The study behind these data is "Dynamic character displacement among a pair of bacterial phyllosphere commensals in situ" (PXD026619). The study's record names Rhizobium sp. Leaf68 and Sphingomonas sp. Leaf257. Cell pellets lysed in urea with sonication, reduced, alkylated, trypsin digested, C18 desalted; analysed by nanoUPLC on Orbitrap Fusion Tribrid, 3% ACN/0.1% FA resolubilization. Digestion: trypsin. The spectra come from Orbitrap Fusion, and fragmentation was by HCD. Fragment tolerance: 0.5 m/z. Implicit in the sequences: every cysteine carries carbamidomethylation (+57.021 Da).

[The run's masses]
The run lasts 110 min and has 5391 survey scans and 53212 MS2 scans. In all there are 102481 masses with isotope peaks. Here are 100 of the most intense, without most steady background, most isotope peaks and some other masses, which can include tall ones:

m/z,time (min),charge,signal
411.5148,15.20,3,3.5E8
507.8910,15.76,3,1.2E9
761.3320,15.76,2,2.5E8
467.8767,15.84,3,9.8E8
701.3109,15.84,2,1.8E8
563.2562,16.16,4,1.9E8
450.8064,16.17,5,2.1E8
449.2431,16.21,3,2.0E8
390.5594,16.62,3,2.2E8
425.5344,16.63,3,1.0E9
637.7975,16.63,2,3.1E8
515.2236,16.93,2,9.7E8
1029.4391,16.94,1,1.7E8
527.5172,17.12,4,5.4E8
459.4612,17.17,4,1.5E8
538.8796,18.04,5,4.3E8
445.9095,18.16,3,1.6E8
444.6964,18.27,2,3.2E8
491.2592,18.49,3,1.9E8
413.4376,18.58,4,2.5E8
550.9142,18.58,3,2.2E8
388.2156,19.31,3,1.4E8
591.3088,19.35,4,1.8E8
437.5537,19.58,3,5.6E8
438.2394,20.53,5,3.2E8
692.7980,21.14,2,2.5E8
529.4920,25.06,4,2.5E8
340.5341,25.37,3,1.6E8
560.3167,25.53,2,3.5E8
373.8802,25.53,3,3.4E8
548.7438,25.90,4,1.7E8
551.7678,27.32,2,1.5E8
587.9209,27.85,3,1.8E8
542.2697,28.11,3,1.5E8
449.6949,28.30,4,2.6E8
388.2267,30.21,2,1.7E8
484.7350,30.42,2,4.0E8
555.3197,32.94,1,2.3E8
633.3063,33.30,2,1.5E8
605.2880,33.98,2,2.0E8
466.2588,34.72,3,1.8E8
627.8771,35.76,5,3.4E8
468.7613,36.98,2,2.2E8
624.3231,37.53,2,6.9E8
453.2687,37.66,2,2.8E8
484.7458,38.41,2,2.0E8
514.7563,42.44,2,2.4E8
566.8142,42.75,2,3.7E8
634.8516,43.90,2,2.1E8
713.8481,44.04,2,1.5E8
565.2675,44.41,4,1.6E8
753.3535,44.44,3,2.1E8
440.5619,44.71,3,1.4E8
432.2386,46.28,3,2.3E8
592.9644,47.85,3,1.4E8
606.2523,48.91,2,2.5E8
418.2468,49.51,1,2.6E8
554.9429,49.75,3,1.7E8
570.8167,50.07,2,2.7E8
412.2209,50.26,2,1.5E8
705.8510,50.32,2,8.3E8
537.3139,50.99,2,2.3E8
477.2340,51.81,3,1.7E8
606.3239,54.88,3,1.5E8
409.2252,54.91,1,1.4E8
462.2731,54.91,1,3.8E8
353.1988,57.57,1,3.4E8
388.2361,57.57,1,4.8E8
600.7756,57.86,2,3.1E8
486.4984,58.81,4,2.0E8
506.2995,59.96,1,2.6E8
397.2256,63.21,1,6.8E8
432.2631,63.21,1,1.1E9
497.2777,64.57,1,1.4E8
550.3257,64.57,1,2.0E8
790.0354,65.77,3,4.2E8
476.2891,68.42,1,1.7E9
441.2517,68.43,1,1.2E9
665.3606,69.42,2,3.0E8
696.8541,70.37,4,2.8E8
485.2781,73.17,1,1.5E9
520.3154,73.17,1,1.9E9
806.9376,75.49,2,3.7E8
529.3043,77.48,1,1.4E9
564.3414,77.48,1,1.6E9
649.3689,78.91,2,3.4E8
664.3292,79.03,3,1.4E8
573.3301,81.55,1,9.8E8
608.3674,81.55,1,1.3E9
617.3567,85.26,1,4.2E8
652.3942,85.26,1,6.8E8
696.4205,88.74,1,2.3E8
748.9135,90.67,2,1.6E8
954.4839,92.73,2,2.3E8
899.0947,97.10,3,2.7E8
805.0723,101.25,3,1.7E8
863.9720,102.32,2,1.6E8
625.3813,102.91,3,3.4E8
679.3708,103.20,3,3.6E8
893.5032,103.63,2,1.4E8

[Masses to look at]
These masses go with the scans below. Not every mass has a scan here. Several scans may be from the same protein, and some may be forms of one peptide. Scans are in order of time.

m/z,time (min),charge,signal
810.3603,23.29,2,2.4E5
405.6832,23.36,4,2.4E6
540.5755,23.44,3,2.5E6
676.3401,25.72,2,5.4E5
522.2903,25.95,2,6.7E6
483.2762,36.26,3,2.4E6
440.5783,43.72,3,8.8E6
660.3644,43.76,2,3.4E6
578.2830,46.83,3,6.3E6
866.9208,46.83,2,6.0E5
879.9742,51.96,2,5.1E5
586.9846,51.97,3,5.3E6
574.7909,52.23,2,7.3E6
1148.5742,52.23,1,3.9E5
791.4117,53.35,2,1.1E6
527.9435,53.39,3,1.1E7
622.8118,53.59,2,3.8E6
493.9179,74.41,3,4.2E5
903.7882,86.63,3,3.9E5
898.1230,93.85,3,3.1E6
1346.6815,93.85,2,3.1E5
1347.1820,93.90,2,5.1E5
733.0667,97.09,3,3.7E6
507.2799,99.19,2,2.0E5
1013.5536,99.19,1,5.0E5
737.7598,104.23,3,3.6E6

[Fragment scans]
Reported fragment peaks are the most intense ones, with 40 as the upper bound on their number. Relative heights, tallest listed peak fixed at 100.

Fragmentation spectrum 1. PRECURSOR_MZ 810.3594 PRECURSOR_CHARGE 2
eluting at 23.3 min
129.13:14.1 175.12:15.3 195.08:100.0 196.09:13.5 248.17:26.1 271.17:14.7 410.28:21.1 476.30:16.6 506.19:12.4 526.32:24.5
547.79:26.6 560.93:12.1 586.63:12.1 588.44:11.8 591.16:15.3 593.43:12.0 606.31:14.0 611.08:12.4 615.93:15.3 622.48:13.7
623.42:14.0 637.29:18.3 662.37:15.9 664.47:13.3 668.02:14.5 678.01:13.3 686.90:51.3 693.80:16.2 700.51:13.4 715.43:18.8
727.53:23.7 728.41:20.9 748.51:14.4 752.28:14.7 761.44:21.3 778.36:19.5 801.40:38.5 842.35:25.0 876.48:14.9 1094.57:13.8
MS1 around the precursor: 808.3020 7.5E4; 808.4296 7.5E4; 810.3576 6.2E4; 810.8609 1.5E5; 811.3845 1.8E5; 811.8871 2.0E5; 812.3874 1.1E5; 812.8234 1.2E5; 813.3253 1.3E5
Candidate sequences:
1) MRPNIDDHDYDTK, 0.90
Interpreted peaks:
| m/z | ion |
|---|---|
| 129.13 | y1-H2O |
| 248.17 | y2 |
| 271.17 | b2-NH3 |
| 526.32 | y4 |
| 547.79 | b9(2+) |
| 686.90 | b11(2+) |
| 778.36 | y6 |
| 801.40 | precursor-H2O(2+) |
| 842.35 | b7 |
| 1094.57 | b9 |

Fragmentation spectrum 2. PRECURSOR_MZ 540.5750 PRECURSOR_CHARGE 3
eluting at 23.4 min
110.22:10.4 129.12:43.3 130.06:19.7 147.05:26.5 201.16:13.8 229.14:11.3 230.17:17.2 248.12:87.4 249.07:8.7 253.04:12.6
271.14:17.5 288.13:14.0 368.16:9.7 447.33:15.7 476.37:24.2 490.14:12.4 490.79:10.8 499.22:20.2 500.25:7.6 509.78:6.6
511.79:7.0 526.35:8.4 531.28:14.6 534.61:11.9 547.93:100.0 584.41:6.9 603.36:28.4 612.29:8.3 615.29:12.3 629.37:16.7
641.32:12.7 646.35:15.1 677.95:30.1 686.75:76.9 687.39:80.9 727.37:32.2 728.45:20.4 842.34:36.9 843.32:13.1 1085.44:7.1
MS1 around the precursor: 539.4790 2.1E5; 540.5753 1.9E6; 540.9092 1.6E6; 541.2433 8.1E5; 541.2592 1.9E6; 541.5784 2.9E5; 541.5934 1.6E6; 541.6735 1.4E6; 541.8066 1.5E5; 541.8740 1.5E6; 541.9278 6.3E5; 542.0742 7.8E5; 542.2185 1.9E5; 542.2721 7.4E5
Same neutral mass as scan 1, in a different charge state and at about the same time. The peaks in common include that scan's b7, b9(2+), b11(2+), y2 and y4.
Candidate sequences:
1) MRPNIDDHDYDTK, 0.99
Interpreted peaks:
| m/z | ion |
|---|---|
| 129.12 | y1-H2O |
| 147.05 | y1 |
| 230.17 | y2-H2O |
| 248.12 | y2 |
| 271.14 | b2-NH3 |
| 288.13 | b2 |
| 368.16 | b3-NH3 |
| 447.33 | y7(2+) |
| 490.14 | b8(2+) |
| 499.22 | b4 |
| 500.25 | b4 13C |
| 526.35 | y4 |
| 534.61 | precursor-H2O(3+) |
| 547.93 | b9(2+) |
| 584.41 | a5 |
| 612.29 | b5 |
| 629.37 | b10(2+) |
| 641.32 | y5 |
| 677.95 | b11-H2O(2+) |
| 686.75 | b11(2+) |
| 727.37 | b6 |
| 842.34 | b7 |
| 843.32 | b7 13C |

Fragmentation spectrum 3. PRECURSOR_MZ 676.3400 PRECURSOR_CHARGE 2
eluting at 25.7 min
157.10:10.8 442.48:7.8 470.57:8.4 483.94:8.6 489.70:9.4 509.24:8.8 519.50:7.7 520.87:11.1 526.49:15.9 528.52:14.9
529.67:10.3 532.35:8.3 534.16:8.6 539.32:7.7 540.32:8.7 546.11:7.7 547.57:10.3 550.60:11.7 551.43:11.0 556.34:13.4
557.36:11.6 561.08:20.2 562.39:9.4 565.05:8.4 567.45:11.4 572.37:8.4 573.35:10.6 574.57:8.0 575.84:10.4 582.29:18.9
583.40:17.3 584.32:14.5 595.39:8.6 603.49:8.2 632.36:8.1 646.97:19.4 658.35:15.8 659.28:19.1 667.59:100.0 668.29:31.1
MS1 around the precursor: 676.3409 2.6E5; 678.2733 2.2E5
Candidate sequences:
1) RPMQAPPMNGPR, 0.55
Interpreted peaks:
| m/z | ion |
|---|---|
| 157.10 | y1-H2O |
| 556.34 | a5 or y5-H2O |
| 667.59 | precursor-H2O(2+) |
| 668.29 | precursor-NH3(2+) |

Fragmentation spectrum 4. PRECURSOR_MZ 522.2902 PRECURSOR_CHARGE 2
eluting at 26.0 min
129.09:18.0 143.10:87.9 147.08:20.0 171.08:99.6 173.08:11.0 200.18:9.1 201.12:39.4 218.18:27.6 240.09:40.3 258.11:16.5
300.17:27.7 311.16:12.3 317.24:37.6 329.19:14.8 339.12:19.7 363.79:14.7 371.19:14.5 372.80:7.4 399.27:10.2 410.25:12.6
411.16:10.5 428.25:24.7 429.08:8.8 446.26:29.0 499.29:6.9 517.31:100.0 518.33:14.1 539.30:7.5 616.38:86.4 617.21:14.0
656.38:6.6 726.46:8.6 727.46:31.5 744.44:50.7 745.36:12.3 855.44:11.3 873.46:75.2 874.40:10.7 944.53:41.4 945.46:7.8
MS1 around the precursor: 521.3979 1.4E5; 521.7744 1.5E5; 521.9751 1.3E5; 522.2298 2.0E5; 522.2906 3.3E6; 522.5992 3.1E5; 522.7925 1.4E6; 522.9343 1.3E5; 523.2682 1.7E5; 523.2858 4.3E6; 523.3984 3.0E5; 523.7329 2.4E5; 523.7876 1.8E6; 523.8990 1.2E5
Candidate sequences:
1) VAEQVAEVAK, 0.99
Interpreted peaks:
| m/z | ion |
|---|---|
| 129.09 | y1-H2O |
| 143.10 | a2 |
| 147.08 | y1 |
| 171.08 | b2 |
| 200.18 | y2-H2O |
| 201.12 | y2-NH3 |
| 218.18 | y2 |
| 300.17 | b3 |
| 317.24 | y3 |
| 363.79 | y7-H2O(2+) |
| 372.80 | y7(2+) |
| 410.25 | b4-H2O |
| 428.25 | b4 |
| 429.08 | b4 13C |
| 446.26 | y4 |
| 517.31 | y5 |
| 518.33 | y5 13C |
| 616.38 | y6 |
| 617.21 | y6 13C |
| 726.46 | y7-H2O |
| 727.46 | b7 |
| 744.44 | y7 |
| 745.36 | y7 13C |
| 855.44 | y8-H2O |
| 873.46 | y8 |
| 874.40 | y8 13C |
| 944.53 | y9 |
| 945.46 | y9 13C |

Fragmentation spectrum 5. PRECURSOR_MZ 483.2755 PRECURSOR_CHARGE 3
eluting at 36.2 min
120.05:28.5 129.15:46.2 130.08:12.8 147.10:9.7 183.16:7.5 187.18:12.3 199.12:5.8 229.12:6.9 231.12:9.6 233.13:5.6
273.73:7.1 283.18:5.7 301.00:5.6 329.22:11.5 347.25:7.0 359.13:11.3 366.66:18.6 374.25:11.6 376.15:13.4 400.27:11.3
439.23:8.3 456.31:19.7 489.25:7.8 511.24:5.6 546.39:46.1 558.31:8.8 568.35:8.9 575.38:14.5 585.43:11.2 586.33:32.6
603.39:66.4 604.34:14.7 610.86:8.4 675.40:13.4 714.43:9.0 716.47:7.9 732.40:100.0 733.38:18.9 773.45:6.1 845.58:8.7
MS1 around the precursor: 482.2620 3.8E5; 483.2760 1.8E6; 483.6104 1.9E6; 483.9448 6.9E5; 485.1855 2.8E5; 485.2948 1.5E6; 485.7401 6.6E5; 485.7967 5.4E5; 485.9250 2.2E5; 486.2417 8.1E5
Candidate sequences:
1) KVVEFIGEGDKVK, 0.99
Interpreted peaks:
| m/z | ion |
|---|---|
| 120.05 | immonium F |
| 129.15 | y1-H2O |
| 147.10 | y1 |
| 273.73 | y5(2+) |
| 329.22 | y6-H2O(2+) |
| 366.66 | y7(2+) |
| 374.25 | y3 |
| 439.23 | b4-NH3 |
| 456.31 | b4 |
| 489.25 | y4 |
| 546.39 | y5 |
| 575.38 | a5 |
| 585.43 | b5-H2O |
| 586.33 | b5-NH3 |
| 603.39 | b5 |
| 604.34 | b5 13C |
| 610.86 | y11(2+) |
| 675.40 | y6 |
| 714.43 | y7-H2O |
| 716.47 | b6 |
| 732.40 | y7 |
| 733.38 | y7 13C |
| 773.45 | b7 |
| 845.58 | y8 |

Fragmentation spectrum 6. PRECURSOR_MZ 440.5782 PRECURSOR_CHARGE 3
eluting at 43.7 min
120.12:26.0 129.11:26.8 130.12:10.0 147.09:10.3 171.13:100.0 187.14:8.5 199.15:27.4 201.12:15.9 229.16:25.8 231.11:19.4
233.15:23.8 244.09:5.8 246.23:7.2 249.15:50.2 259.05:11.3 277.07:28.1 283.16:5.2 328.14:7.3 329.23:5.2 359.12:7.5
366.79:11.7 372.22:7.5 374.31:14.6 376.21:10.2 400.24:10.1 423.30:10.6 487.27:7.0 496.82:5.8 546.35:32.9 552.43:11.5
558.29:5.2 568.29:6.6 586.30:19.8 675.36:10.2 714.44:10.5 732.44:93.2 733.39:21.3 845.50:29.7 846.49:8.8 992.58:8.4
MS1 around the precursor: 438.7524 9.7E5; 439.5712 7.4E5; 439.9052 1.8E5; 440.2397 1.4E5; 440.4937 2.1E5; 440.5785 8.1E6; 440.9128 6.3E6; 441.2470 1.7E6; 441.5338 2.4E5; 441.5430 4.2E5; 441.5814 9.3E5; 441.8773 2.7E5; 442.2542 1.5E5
Relative to scan 5, the neutral mass is about 128.09 Da lighter. Recurring here: scan 5's y1, y3, y5, y6, y7, y7(2+) and y8. Shifted by that mass: that scan's b4 to 328.14 (b3 here).
Candidate sequences:
1) VVEFIGEGDKVK, 0.99
Interpreted peaks:
| m/z | ion |
|---|---|
| 120.12 | immonium F |
| 129.11 | y1-H2O |
| 147.09 | y1 |
| 171.13 | a2 |
| 199.15 | b2 |
| 229.16 | y2-NH3 |
| 246.23 | y2 |
| 328.14 | b3 |
| 366.79 | y7(2+) |
| 374.31 | y3 |
| 423.30 | y8(2+) |
| 496.82 | y9(2+) |
| 546.35 | y5 |
| 552.43 | y10-H2O(2+) |
| 675.36 | y6 |
| 714.44 | y7-H2O |
| 732.44 | y7 |
| 733.39 | y7 13C |
| 845.50 | y8 |
| 846.49 | y8 13C |
| 992.58 | y9 |

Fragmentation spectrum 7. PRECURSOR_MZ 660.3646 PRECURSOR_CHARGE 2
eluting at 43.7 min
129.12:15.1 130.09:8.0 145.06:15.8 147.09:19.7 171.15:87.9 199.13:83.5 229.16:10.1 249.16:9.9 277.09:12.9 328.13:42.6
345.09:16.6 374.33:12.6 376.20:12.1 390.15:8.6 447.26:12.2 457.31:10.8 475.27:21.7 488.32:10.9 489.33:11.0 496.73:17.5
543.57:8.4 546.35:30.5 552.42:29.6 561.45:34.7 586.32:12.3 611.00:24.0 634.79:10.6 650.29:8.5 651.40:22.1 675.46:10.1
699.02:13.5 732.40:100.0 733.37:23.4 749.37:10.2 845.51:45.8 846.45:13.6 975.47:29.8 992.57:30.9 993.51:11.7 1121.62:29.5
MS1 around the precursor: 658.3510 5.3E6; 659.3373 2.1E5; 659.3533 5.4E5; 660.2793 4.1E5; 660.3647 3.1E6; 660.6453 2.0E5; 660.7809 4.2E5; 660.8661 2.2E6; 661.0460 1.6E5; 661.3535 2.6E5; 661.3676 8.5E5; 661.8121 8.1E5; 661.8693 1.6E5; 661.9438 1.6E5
The same neutral mass as scan 6, in a different charge state and at about the same time. Recurring here: scan 6's y1, y3, y5, y6, y7, y8, y9 and y9(2+).
Candidate sequences:
1) VVEFIGEGDKVK, 0.99
Interpreted peaks:
| m/z | ion |
|---|---|
| 129.12 | y1-H2O |
| 147.09 | y1 |
| 171.15 | a2 |
| 199.13 | b2 |
| 229.16 | y2-NH3 |
| 328.13 | b3 |
| 374.33 | y3 |
| 447.26 | a4 |
| 457.31 | b4-H2O |
| 475.27 | b4 |
| 489.33 | y4 |
| 496.73 | y9(2+) |
| 546.35 | y5 |
| 552.42 | y10-H2O(2+) |
| 561.45 | y10(2+) |
| 611.00 | y11(2+) |
| 651.40 | precursor-H2O(2+) |
| 675.46 | y6 |
| 732.40 | y7 |
| 733.37 | y7 13C |
| 845.51 | y8 |
| 846.45 | y8 13C |
| 975.47 | y9-NH3 |
| 992.57 | y9 |
| 993.51 | y9 13C |
| 1121.62 | y10 |

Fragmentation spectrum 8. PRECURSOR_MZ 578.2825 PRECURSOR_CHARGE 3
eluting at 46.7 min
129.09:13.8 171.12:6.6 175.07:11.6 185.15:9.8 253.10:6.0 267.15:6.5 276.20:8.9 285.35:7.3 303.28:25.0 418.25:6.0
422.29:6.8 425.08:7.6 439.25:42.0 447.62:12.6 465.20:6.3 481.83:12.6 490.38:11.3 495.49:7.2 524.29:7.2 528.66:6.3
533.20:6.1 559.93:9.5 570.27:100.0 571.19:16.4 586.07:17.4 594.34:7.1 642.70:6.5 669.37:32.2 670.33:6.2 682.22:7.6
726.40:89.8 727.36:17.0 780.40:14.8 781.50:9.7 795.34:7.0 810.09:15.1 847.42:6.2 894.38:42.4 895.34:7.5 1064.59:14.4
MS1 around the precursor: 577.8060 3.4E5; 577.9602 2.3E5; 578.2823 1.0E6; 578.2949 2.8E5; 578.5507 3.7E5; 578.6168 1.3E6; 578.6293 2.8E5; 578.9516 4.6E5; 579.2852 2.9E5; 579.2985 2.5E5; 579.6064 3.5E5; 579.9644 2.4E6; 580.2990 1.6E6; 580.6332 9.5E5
Candidate sequences:
1) VIDHEGENLGVMYTR, 0.99
Interpreted peaks:
| m/z | ion |
|---|---|
| 175.07 | y1 |
| 185.15 | a2 |
| 276.20 | y2 |
| 422.29 | y3-NH3 |
| 439.25 | y3 |
| 447.62 | b8(2+) |
| 465.20 | b4 |
| 495.49 | b9-H2O(2+) |
| 570.27 | y4 |
| 571.19 | y4 13C |
| 594.34 | b5 |
| 669.37 | y5 |
| 670.33 | y5 13C |
| 726.40 | y6 |
| 727.36 | y6 13C |
| 780.40 | b7 |
| 781.50 | b7 13C |
| 894.38 | b8 |
| 895.34 | b8 13C |
| 1064.59 | b10 or y9-H2O |

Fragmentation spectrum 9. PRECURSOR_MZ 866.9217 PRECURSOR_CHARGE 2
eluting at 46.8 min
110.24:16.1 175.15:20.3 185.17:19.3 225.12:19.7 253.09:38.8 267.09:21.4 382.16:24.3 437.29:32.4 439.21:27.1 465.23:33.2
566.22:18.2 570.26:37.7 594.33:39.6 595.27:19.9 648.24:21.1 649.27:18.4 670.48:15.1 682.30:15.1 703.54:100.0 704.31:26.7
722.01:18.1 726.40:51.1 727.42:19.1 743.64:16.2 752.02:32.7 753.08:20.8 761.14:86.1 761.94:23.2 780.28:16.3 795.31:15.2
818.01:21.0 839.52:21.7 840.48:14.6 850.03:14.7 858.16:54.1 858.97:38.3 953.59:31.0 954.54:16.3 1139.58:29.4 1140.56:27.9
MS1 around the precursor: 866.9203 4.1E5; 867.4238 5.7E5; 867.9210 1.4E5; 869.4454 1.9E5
The same neutral mass as scan 8, at another charge and at about the same time. Recurring here: that scan's b4, b5, y1, y3, y4 and y6.
Candidate sequences:
1) VIDHEGENLGVMYTR, 0.99
Interpreted peaks:
| m/z | ion |
|---|---|
| 110.24 | immonium H |
| 175.15 | y1 |
| 185.17 | a2 |
| 437.29 | a4 |
| 439.21 | y3 |
| 465.23 | b4 |
| 570.26 | y4 |
| 594.33 | b5 |
| 595.27 | b5 13C |
| 703.54 | y12(2+) |
| 726.40 | y6 |
| 727.42 | y6 13C |
| 752.02 | y13-H2O(2+) |
| 761.14 | y13(2+) |
| 839.52 | y7 |
| 840.48 | y7 13C |
| 858.16 | precursor-H2O(2+) |
| 953.59 | y8 |
| 954.54 | y8 13C |
| 1139.58 | y10 |

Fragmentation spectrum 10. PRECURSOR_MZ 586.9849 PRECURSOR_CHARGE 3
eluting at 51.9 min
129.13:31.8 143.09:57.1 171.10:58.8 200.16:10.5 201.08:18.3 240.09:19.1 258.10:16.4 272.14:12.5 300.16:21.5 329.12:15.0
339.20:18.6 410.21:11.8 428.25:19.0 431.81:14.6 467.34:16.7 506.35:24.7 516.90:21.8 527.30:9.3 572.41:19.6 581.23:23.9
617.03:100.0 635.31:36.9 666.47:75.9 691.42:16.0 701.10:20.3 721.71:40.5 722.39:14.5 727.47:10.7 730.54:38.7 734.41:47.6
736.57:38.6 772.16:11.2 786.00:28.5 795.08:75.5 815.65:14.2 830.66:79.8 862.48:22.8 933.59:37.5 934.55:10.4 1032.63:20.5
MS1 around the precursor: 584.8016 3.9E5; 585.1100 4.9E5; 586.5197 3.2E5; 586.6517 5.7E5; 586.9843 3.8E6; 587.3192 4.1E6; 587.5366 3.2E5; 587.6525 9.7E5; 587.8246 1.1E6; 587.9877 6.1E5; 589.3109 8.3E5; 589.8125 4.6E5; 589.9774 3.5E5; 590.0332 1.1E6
Relative to scan 4, the neutral mass is about 715.37 Da heavier. Shared peaks include that scan's b2, b3, b4 and b7. Shifted by that mass, divided by the ion's charge: that scan's y1 to 862.48 (y7 here), y2 to 933.59 (y8 here), y3 to 1032.63 (y9 here), y7(2+) to 730.54 (y13(2+) here).
Candidate sequences:
1) VAEQVAEVAKVEAYPR, 0.99
Interpreted peaks:
| m/z | ion |
|---|---|
| 143.09 | a2 |
| 171.10 | b2 |
| 272.14 | y2 or a3 |
| 300.16 | b3 |
| 410.21 | b4-H2O |
| 428.25 | b4 |
| 431.81 | y7(2+) |
| 467.34 | y8(2+) |
| 506.35 | y4 |
| 516.90 | y9(2+) |
| 527.30 | b5 |
| 572.41 | y10-H2O(2+) |
| 617.03 | y11(2+) |
| 635.31 | y5 |
| 666.47 | y12(2+) |
| 727.47 | b7 |
| 730.54 | y13(2+) |
| 734.41 | y6 |
| 786.00 | y14-H2O(2+) |
| 795.08 | y14(2+) |
| 830.66 | y15(2+) |
| 862.48 | y7 |
| 933.59 | y8 |
| 934.55 | y8 13C |
| 1032.63 | y9 |

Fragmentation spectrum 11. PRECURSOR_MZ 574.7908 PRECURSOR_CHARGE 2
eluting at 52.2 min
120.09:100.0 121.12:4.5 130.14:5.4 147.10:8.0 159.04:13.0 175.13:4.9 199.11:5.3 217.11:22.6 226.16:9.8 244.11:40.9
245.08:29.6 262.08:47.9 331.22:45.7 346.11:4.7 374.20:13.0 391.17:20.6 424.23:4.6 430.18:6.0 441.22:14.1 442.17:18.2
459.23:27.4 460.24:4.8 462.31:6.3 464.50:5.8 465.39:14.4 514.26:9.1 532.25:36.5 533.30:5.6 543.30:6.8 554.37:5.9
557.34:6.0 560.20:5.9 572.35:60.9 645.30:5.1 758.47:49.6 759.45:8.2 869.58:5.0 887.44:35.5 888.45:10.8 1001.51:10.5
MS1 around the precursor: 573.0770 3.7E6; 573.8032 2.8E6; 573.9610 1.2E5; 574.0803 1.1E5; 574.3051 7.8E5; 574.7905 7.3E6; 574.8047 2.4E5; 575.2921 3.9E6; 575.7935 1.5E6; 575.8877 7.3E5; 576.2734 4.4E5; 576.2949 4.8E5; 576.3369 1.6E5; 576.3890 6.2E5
Candidate sequences:
1) FNEWIQSPK, 0.99
Interpreted peaks:
| m/z | ion |
|---|---|
| 130.14 | y1-NH3 |
| 147.10 | y1 |
| 159.04 | immonium W |
| 226.16 | y2-H2O |
| 244.11 | y2 or b2-H2O |
| 262.08 | b2 |
| 331.22 | y3 |
| 374.20 | b3-NH3 |
| 391.17 | b3 |
| 441.22 | y4-H2O |
| 442.17 | y4-NH3 |
| 459.23 | y4 |
| 460.24 | y4 13C |
| 554.37 | y5-H2O |
| 560.20 | b4-NH3 |
| 572.35 | y5 |
| 758.47 | y6 |
| 759.45 | y6 13C |
| 869.58 | y7-H2O |
| 887.44 | y7 |
| 888.45 | y7 13C |
| 1001.51 | y8 |

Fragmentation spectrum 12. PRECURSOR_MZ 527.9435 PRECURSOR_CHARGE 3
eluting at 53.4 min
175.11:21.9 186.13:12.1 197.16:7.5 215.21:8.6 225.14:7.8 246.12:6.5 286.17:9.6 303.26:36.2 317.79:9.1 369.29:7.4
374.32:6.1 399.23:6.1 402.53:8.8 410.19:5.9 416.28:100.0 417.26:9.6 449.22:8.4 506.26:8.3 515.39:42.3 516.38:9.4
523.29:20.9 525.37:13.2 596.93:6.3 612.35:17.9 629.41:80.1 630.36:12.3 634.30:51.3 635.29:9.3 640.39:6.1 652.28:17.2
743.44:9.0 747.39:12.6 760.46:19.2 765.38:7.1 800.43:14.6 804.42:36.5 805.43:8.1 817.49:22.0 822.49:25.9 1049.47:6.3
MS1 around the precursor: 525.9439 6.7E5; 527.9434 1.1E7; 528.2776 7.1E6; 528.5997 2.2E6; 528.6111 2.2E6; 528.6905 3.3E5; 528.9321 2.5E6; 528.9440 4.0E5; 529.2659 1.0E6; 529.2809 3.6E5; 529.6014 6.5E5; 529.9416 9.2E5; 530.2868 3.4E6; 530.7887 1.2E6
Candidate sequences:
1) ELSHGQLGMNVLQR, 0.99
Interpreted peaks:
| m/z | ion |
|---|---|
| 175.11 | y1 |
| 215.21 | a2 |
| 225.14 | b2-H2O |
| 286.17 | y2-NH3 |
| 303.26 | y2 |
| 374.32 | b7-H2O(2+) |
| 399.23 | y3-NH3 |
| 416.28 | y3 |
| 417.26 | y3 13C |
| 449.22 | b4-H2O |
| 506.26 | b5-H2O |
| 515.39 | y4 |
| 516.38 | y4 13C |
| 525.37 | b10-H2O(2+) |
| 612.35 | y5-NH3 |
| 629.41 | y5 |
| 630.36 | y5 13C |
| 634.30 | b6-H2O |
| 640.39 | b12(2+) |
| 652.28 | b6 |
| 743.44 | y6-NH3 |
| 747.39 | b7-H2O |
| 760.46 | y6 |
| 765.38 | b7 |
| 800.43 | y7-NH3 |
| 804.42 | b8-H2O |
| 805.43 | b8-H2O 13C |
| 817.49 | y7 |
| 822.49 | b8 |
| 1049.47 | b10-H2O |

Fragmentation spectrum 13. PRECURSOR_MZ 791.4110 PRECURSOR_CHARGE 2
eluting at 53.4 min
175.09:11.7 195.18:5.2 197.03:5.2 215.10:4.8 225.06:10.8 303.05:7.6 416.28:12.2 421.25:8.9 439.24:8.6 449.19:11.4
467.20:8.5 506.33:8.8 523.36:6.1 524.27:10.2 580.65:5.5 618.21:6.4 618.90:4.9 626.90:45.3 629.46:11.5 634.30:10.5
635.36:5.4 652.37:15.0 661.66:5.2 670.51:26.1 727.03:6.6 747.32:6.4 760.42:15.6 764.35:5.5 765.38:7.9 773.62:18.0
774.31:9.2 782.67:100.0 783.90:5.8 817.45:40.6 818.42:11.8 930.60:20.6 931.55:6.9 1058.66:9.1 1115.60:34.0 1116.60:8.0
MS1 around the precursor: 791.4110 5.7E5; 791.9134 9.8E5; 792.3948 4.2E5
The same neutral mass as scan 12, at another charge and at about the same time. The peaks in common include scan 12's b6, b7, y1, y2, y3, y5, y6 and y7.
Candidate sequences:
1) ELSHGQLGMNVLQR, 0.99
Interpreted peaks:
| m/z | ion |
|---|---|
| 175.09 | y1 |
| 215.10 | a2 |
| 225.06 | b2-H2O |
| 303.05 | y2 |
| 416.28 | y3 |
| 439.24 | a4 |
| 449.19 | b4-H2O |
| 467.20 | b4 |
| 506.33 | b5-H2O |
| 524.27 | b5 |
| 626.90 | y11(2+) |
| 629.46 | y5 |
| 634.30 | b6-H2O |
| 652.37 | b6 |
| 670.51 | y12(2+) |
| 727.03 | y13(2+) |
| 747.32 | b7-H2O |
| 760.42 | y6 |
| 765.38 | b7 |
| 782.67 | precursor-H2O(2+) |
| 817.45 | y7 |
| 818.42 | y7 13C |
| 930.60 | y8 |
| 931.55 | y8 13C |
| 1058.66 | y9 |
| 1115.60 | y10 |
| 1116.60 | y10 13C |

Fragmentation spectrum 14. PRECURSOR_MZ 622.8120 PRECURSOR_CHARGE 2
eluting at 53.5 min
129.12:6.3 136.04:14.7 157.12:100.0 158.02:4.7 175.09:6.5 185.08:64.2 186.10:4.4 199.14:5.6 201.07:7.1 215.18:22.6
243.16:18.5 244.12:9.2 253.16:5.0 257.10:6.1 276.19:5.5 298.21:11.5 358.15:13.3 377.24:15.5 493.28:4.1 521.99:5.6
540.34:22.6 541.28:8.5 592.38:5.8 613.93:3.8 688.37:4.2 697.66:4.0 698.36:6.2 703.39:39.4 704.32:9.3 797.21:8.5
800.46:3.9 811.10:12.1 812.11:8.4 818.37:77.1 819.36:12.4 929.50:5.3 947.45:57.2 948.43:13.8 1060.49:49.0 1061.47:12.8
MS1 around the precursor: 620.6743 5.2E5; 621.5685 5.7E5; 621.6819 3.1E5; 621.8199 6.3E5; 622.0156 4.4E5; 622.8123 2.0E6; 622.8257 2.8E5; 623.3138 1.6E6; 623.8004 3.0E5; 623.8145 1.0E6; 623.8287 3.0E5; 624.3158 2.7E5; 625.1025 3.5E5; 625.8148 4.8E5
Candidate sequences:
1) AILEDYYTTR, 0.99
Interpreted peaks:
| m/z | ion |
|---|---|
| 136.04 | immonium Y |
| 157.12 | a2 or y1-H2O |
| 175.09 | y1 |
| 185.08 | b2 |
| 276.19 | y2 |
| 298.21 | b3 |
| 377.24 | y3 |
| 540.34 | y4 |
| 541.28 | y4 13C |
| 613.93 | precursor-H2O(2+) |
| 688.37 | b6-NH3 |
| 703.39 | y5 |
| 704.32 | y5 13C |
| 800.46 | y6-H2O |
| 818.37 | y6 |
| 819.36 | y6 13C |
| 929.50 | y7-H2O |
| 947.45 | y7 |
| 948.43 | y7 13C |
| 1060.49 | y8 |
| 1061.47 | y8 13C |

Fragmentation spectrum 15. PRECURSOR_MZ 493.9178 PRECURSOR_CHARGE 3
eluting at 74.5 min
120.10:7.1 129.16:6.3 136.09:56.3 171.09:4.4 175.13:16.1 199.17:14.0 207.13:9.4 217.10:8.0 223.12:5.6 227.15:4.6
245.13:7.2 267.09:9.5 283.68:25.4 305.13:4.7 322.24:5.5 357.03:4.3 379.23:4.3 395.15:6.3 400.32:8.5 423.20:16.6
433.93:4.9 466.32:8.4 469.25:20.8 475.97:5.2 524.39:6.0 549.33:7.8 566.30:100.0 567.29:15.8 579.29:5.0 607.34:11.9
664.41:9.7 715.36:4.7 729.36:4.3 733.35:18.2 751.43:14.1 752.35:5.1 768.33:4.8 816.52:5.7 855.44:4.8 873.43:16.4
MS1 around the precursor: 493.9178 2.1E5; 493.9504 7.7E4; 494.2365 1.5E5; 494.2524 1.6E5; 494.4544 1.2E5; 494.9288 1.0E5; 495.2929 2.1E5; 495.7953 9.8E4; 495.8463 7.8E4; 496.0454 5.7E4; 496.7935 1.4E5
Candidate sequences:
1) HEGVAIGSYPFFR, 0.99
Interpreted peaks:
| m/z | ion |
|---|---|
| 120.10 | immonium F |
| 136.09 | immonium Y |
| 175.13 | y1 |
| 267.09 | b2 |
| 283.68 | y4(2+) |
| 305.13 | y2-NH3 |
| 322.24 | y2 |
| 423.20 | b4 |
| 466.32 | a5 |
| 469.25 | y3 |
| 549.33 | y4-NH3 |
| 566.30 | y4 |
| 567.29 | y4 13C |
| 607.34 | b6 or y11(2+) |
| 664.41 | b7 |
| 729.36 | y5 |
| 733.35 | b8-H2O |
| 751.43 | b8 |
| 752.35 | b8 13C |
| 816.52 | y6 |
| 855.44 | y7-H2O |
| 873.43 | y7 |

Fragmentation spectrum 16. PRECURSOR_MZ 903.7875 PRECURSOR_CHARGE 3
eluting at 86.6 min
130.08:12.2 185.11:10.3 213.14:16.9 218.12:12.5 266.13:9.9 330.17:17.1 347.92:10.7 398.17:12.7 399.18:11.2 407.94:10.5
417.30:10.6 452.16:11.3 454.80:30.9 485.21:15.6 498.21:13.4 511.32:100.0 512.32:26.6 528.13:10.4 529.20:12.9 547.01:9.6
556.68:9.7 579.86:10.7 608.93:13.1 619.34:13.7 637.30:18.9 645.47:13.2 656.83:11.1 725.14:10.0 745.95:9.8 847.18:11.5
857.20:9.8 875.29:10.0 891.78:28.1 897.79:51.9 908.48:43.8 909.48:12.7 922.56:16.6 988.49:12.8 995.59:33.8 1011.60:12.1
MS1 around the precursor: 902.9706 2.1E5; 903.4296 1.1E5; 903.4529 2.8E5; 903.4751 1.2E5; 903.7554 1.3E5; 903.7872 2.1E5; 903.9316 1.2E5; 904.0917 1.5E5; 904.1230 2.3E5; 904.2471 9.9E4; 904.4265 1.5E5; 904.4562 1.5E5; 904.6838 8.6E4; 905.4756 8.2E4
Candidate sequences:
1) EAM(+15.99)AQAQELGLDLVEVSPNADPPVAK with an M+1 precursor, 0.90
Interpreted peaks:
| m/z | ion |
|---|---|
| 130.08 | y1-NH3 |
| 218.12 | y2 |
| 330.17 | b3-H2O |
| 454.80 | y9(2+) |
| 498.21 | y10(2+) |
| 511.32 | y5 |
| 512.32 | y5 13C |
| 529.20 | b5-H2O |
| 875.29 | b8 |
| 897.79 | precursor-H2O(3+) |
| 908.48 | y9 |
| 909.48 | y9 13C |
| 988.49 | b9 |
| 995.59 | y10 |

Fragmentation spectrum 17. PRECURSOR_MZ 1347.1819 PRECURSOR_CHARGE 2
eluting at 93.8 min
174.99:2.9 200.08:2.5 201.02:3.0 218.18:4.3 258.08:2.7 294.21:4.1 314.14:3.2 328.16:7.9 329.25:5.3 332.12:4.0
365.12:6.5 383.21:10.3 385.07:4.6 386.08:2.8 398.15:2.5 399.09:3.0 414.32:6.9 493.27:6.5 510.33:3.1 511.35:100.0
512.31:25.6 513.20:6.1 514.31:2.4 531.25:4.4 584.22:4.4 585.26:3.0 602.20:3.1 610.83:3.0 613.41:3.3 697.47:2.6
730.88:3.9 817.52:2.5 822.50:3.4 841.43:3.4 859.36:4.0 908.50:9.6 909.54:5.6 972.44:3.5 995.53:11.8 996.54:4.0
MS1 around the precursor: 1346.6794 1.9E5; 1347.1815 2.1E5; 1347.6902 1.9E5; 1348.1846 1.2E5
Candidate sequences:
1) EAMAQAQELGLDLVEVSPNADPPVAK with an M+1 precursor, 0.90
Interpreted peaks:
| m/z | ion |
|---|---|
| 200.08 | y2-H2O |
| 201.02 | b2 |
| 218.18 | y2 |
| 314.14 | b3-H2O |
| 332.12 | b3 |
| 414.32 | y4 |
| 493.27 | y5-H2O |
| 511.35 | y5 |
| 512.31 | y5 13C |
| 531.25 | b5 |
| 584.22 | b6-H2O |
| 602.20 | b6 |
| 697.47 | y7 |
| 841.43 | b8-H2O |
| 859.36 | b8 |
| 908.50 | y9 |
| 909.54 | y9 13C |
| 972.44 | b9 |
| 995.53 | y10 |
| 996.54 | y10 13C |

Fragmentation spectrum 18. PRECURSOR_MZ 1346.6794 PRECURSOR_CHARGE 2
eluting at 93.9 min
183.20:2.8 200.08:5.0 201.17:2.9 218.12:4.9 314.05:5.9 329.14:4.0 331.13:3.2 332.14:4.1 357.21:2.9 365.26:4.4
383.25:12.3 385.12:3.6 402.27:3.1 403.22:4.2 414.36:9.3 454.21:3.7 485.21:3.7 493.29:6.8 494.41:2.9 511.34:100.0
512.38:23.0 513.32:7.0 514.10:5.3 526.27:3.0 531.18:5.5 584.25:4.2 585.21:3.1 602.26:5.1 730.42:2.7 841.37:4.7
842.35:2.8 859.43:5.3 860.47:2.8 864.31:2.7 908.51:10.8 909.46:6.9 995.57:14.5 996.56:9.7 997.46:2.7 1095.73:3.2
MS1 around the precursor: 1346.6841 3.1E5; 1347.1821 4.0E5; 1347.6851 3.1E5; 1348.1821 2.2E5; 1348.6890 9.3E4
Candidate sequences:
1) EAMAQAQELGLDLVEVSPNADPPVAK, 0.99
Interpreted peaks:
| m/z | ion |
|---|---|
| 183.20 | b2-H2O |
| 200.08 | y2-H2O |
| 218.12 | y2 |
| 314.05 | b3-H2O |
| 332.14 | b3 |
| 385.12 | b4-H2O |
| 403.22 | b4 |
| 414.36 | y4 |
| 493.29 | y5-H2O |
| 511.34 | y5 |
| 512.38 | y5 13C |
| 531.18 | b5 |
| 584.25 | b6-H2O |
| 602.26 | b6 |
| 730.42 | b7 |
| 841.37 | b8-H2O |
| 859.43 | b8 |
| 860.47 | b8 13C |
| 908.51 | y9 |
| 909.46 | y9 13C |
| 995.57 | y10 |
| 996.56 | y10 13C |

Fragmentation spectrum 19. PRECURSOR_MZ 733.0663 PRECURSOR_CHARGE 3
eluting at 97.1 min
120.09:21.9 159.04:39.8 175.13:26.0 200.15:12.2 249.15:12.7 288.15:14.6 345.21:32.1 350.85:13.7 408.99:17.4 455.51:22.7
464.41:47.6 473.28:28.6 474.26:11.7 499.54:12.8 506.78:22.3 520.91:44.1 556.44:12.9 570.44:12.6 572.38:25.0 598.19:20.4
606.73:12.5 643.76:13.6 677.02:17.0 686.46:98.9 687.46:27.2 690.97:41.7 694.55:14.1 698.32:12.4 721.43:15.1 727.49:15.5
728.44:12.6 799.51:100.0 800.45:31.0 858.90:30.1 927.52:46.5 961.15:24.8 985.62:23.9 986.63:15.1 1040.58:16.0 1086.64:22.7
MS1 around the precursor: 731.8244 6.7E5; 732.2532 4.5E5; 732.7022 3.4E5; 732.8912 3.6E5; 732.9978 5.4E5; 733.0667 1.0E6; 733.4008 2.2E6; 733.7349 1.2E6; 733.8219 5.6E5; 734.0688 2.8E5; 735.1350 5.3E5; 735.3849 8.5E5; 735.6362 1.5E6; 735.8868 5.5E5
Candidate sequences:
1) TQDRNIAQLATWLNVQGIR, 0.99
Interpreted peaks:
| m/z | ion |
|---|---|
| 159.04 | immonium W |
| 175.13 | y1 |
| 288.15 | y2 |
| 345.21 | y3 or b3 |
| 464.41 | b8(2+) |
| 473.28 | y4 |
| 474.26 | y4 13C |
| 520.91 | b9(2+) |
| 556.44 | b10(2+) |
| 570.44 | y10-H2O(2+) |
| 572.38 | y5 |
| 606.73 | b11(2+) |
| 686.46 | y6 |
| 687.46 | y6 13C |
| 690.97 | b12-H2O(2+) or y12-H2O(2+) |
| 799.51 | y7 |
| 800.45 | y7 13C |
| 985.62 | y8 |
| 986.63 | y8 13C |
| 1040.58 | b9 |
| 1086.64 | y9 |

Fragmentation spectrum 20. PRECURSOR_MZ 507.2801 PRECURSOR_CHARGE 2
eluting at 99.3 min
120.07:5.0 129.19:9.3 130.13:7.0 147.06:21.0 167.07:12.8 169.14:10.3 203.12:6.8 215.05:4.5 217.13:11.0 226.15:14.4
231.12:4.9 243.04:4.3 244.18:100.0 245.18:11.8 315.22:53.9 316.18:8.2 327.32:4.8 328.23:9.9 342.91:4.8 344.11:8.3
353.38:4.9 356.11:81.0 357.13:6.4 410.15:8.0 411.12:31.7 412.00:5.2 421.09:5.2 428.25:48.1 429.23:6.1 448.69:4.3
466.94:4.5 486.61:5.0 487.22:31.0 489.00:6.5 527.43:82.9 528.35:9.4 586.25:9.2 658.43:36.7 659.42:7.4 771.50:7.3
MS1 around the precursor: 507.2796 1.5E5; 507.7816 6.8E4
Candidate sequences:
1) (-17.03)-QMLMVLAPK, 0.99
Interpreted peaks:
| m/z | ion |
|---|---|
| 129.19 | y1-H2O |
| 147.06 | y1 |
| 215.05 | a2 |
| 226.15 | y2-H2O or b2-NH3 |
| 243.04 | b2 |
| 244.18 | y2 |
| 315.22 | y3 |
| 328.23 | a3 |
| 356.11 | b3 |
| 357.13 | b3 13C |
| 428.25 | y4 |
| 429.23 | y4 13C |
| 487.22 | b4 |
| 527.43 | y5 |
| 528.35 | y5 13C |
| 586.25 | b5 |
| 658.43 | y6 |
| 659.42 | y6 13C |
| 771.50 | y7 |

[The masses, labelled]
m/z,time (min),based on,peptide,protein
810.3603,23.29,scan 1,MRPNIDDHDYDTK,infC
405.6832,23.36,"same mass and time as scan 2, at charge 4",MRPNIDDHDYDTK,infC
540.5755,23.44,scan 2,MRPNIDDHDYDTK,infC
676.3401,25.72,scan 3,RPMQAPPMNGPR (uncertain),"infC, if the peptide is right"
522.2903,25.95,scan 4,VAEQVAEVAK,infC
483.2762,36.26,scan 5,KVVEFIGEGDKVK,infC
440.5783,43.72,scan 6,VVEFIGEGDKVK,infC
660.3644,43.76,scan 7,VVEFIGEGDKVK,infC
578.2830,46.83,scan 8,VIDHEGENLGVMYTR,infC
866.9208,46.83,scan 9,VIDHEGENLGVMYTR,infC
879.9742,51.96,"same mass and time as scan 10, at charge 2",VAEQVAEVAKVEAYPR,infC
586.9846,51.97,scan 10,VAEQVAEVAKVEAYPR,infC
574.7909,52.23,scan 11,FNEWIQSPK,infC
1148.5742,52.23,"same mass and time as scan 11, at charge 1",FNEWIQSPK,infC
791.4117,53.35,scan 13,ELSHGQLGMNVLQR,infC
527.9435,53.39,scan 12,ELSHGQLGMNVLQR,infC
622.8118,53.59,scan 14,AILEDYYTTR,Molybdopterin-binding protein (A0ABU5LKN1)
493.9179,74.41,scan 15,HEGVAIGSYPFFR,Molybdopterin-binding protein (A0ABU5LKN1)
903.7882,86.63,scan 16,EAM(+15.99)AQAQELGLDLVEVSPNADPPVAK with an M+1 precursor,infC
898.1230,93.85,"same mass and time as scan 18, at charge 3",EAMAQAQELGLDLVEVSPNADPPVAK,infC
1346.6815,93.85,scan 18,EAMAQAQELGLDLVEVSPNADPPVAK,infC
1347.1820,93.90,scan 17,EAMAQAQELGLDLVEVSPNADPPVAK with an M+1 precursor,infC
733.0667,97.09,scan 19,TQDRNIAQLATWLNVQGIR,Molybdopterin-binding protein (A0ABU5LKN1)
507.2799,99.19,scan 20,(-17.03)-QMLMVLAPK,infC
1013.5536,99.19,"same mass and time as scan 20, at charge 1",(-17.03)-QMLMVLAPK,infC
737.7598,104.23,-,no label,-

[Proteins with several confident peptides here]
- Scans 1, 2, 4, 5, 6, 7, 8, 9, 10, 11, 12, 13, 16, 17, 18 and 20: 10 peptides of Translation initiation factor IF-3 (infC, A0ABU5LLT8, Sphingomonas sanguinis). These scans cover residues 16-24, 27-67, 99-111, 114-126, 135-164 and 169-177 of its 177 residues. Scan 3 may belong here too.
- Scans 14, 15 and 19: 3 peptides of Molybdopterin-binding protein (N4G62_00365, A0ABU5LKN1, Sphingomonas sanguinis). These scans cover residues 27-45, 107-116 and 203-215 of its 256 residues.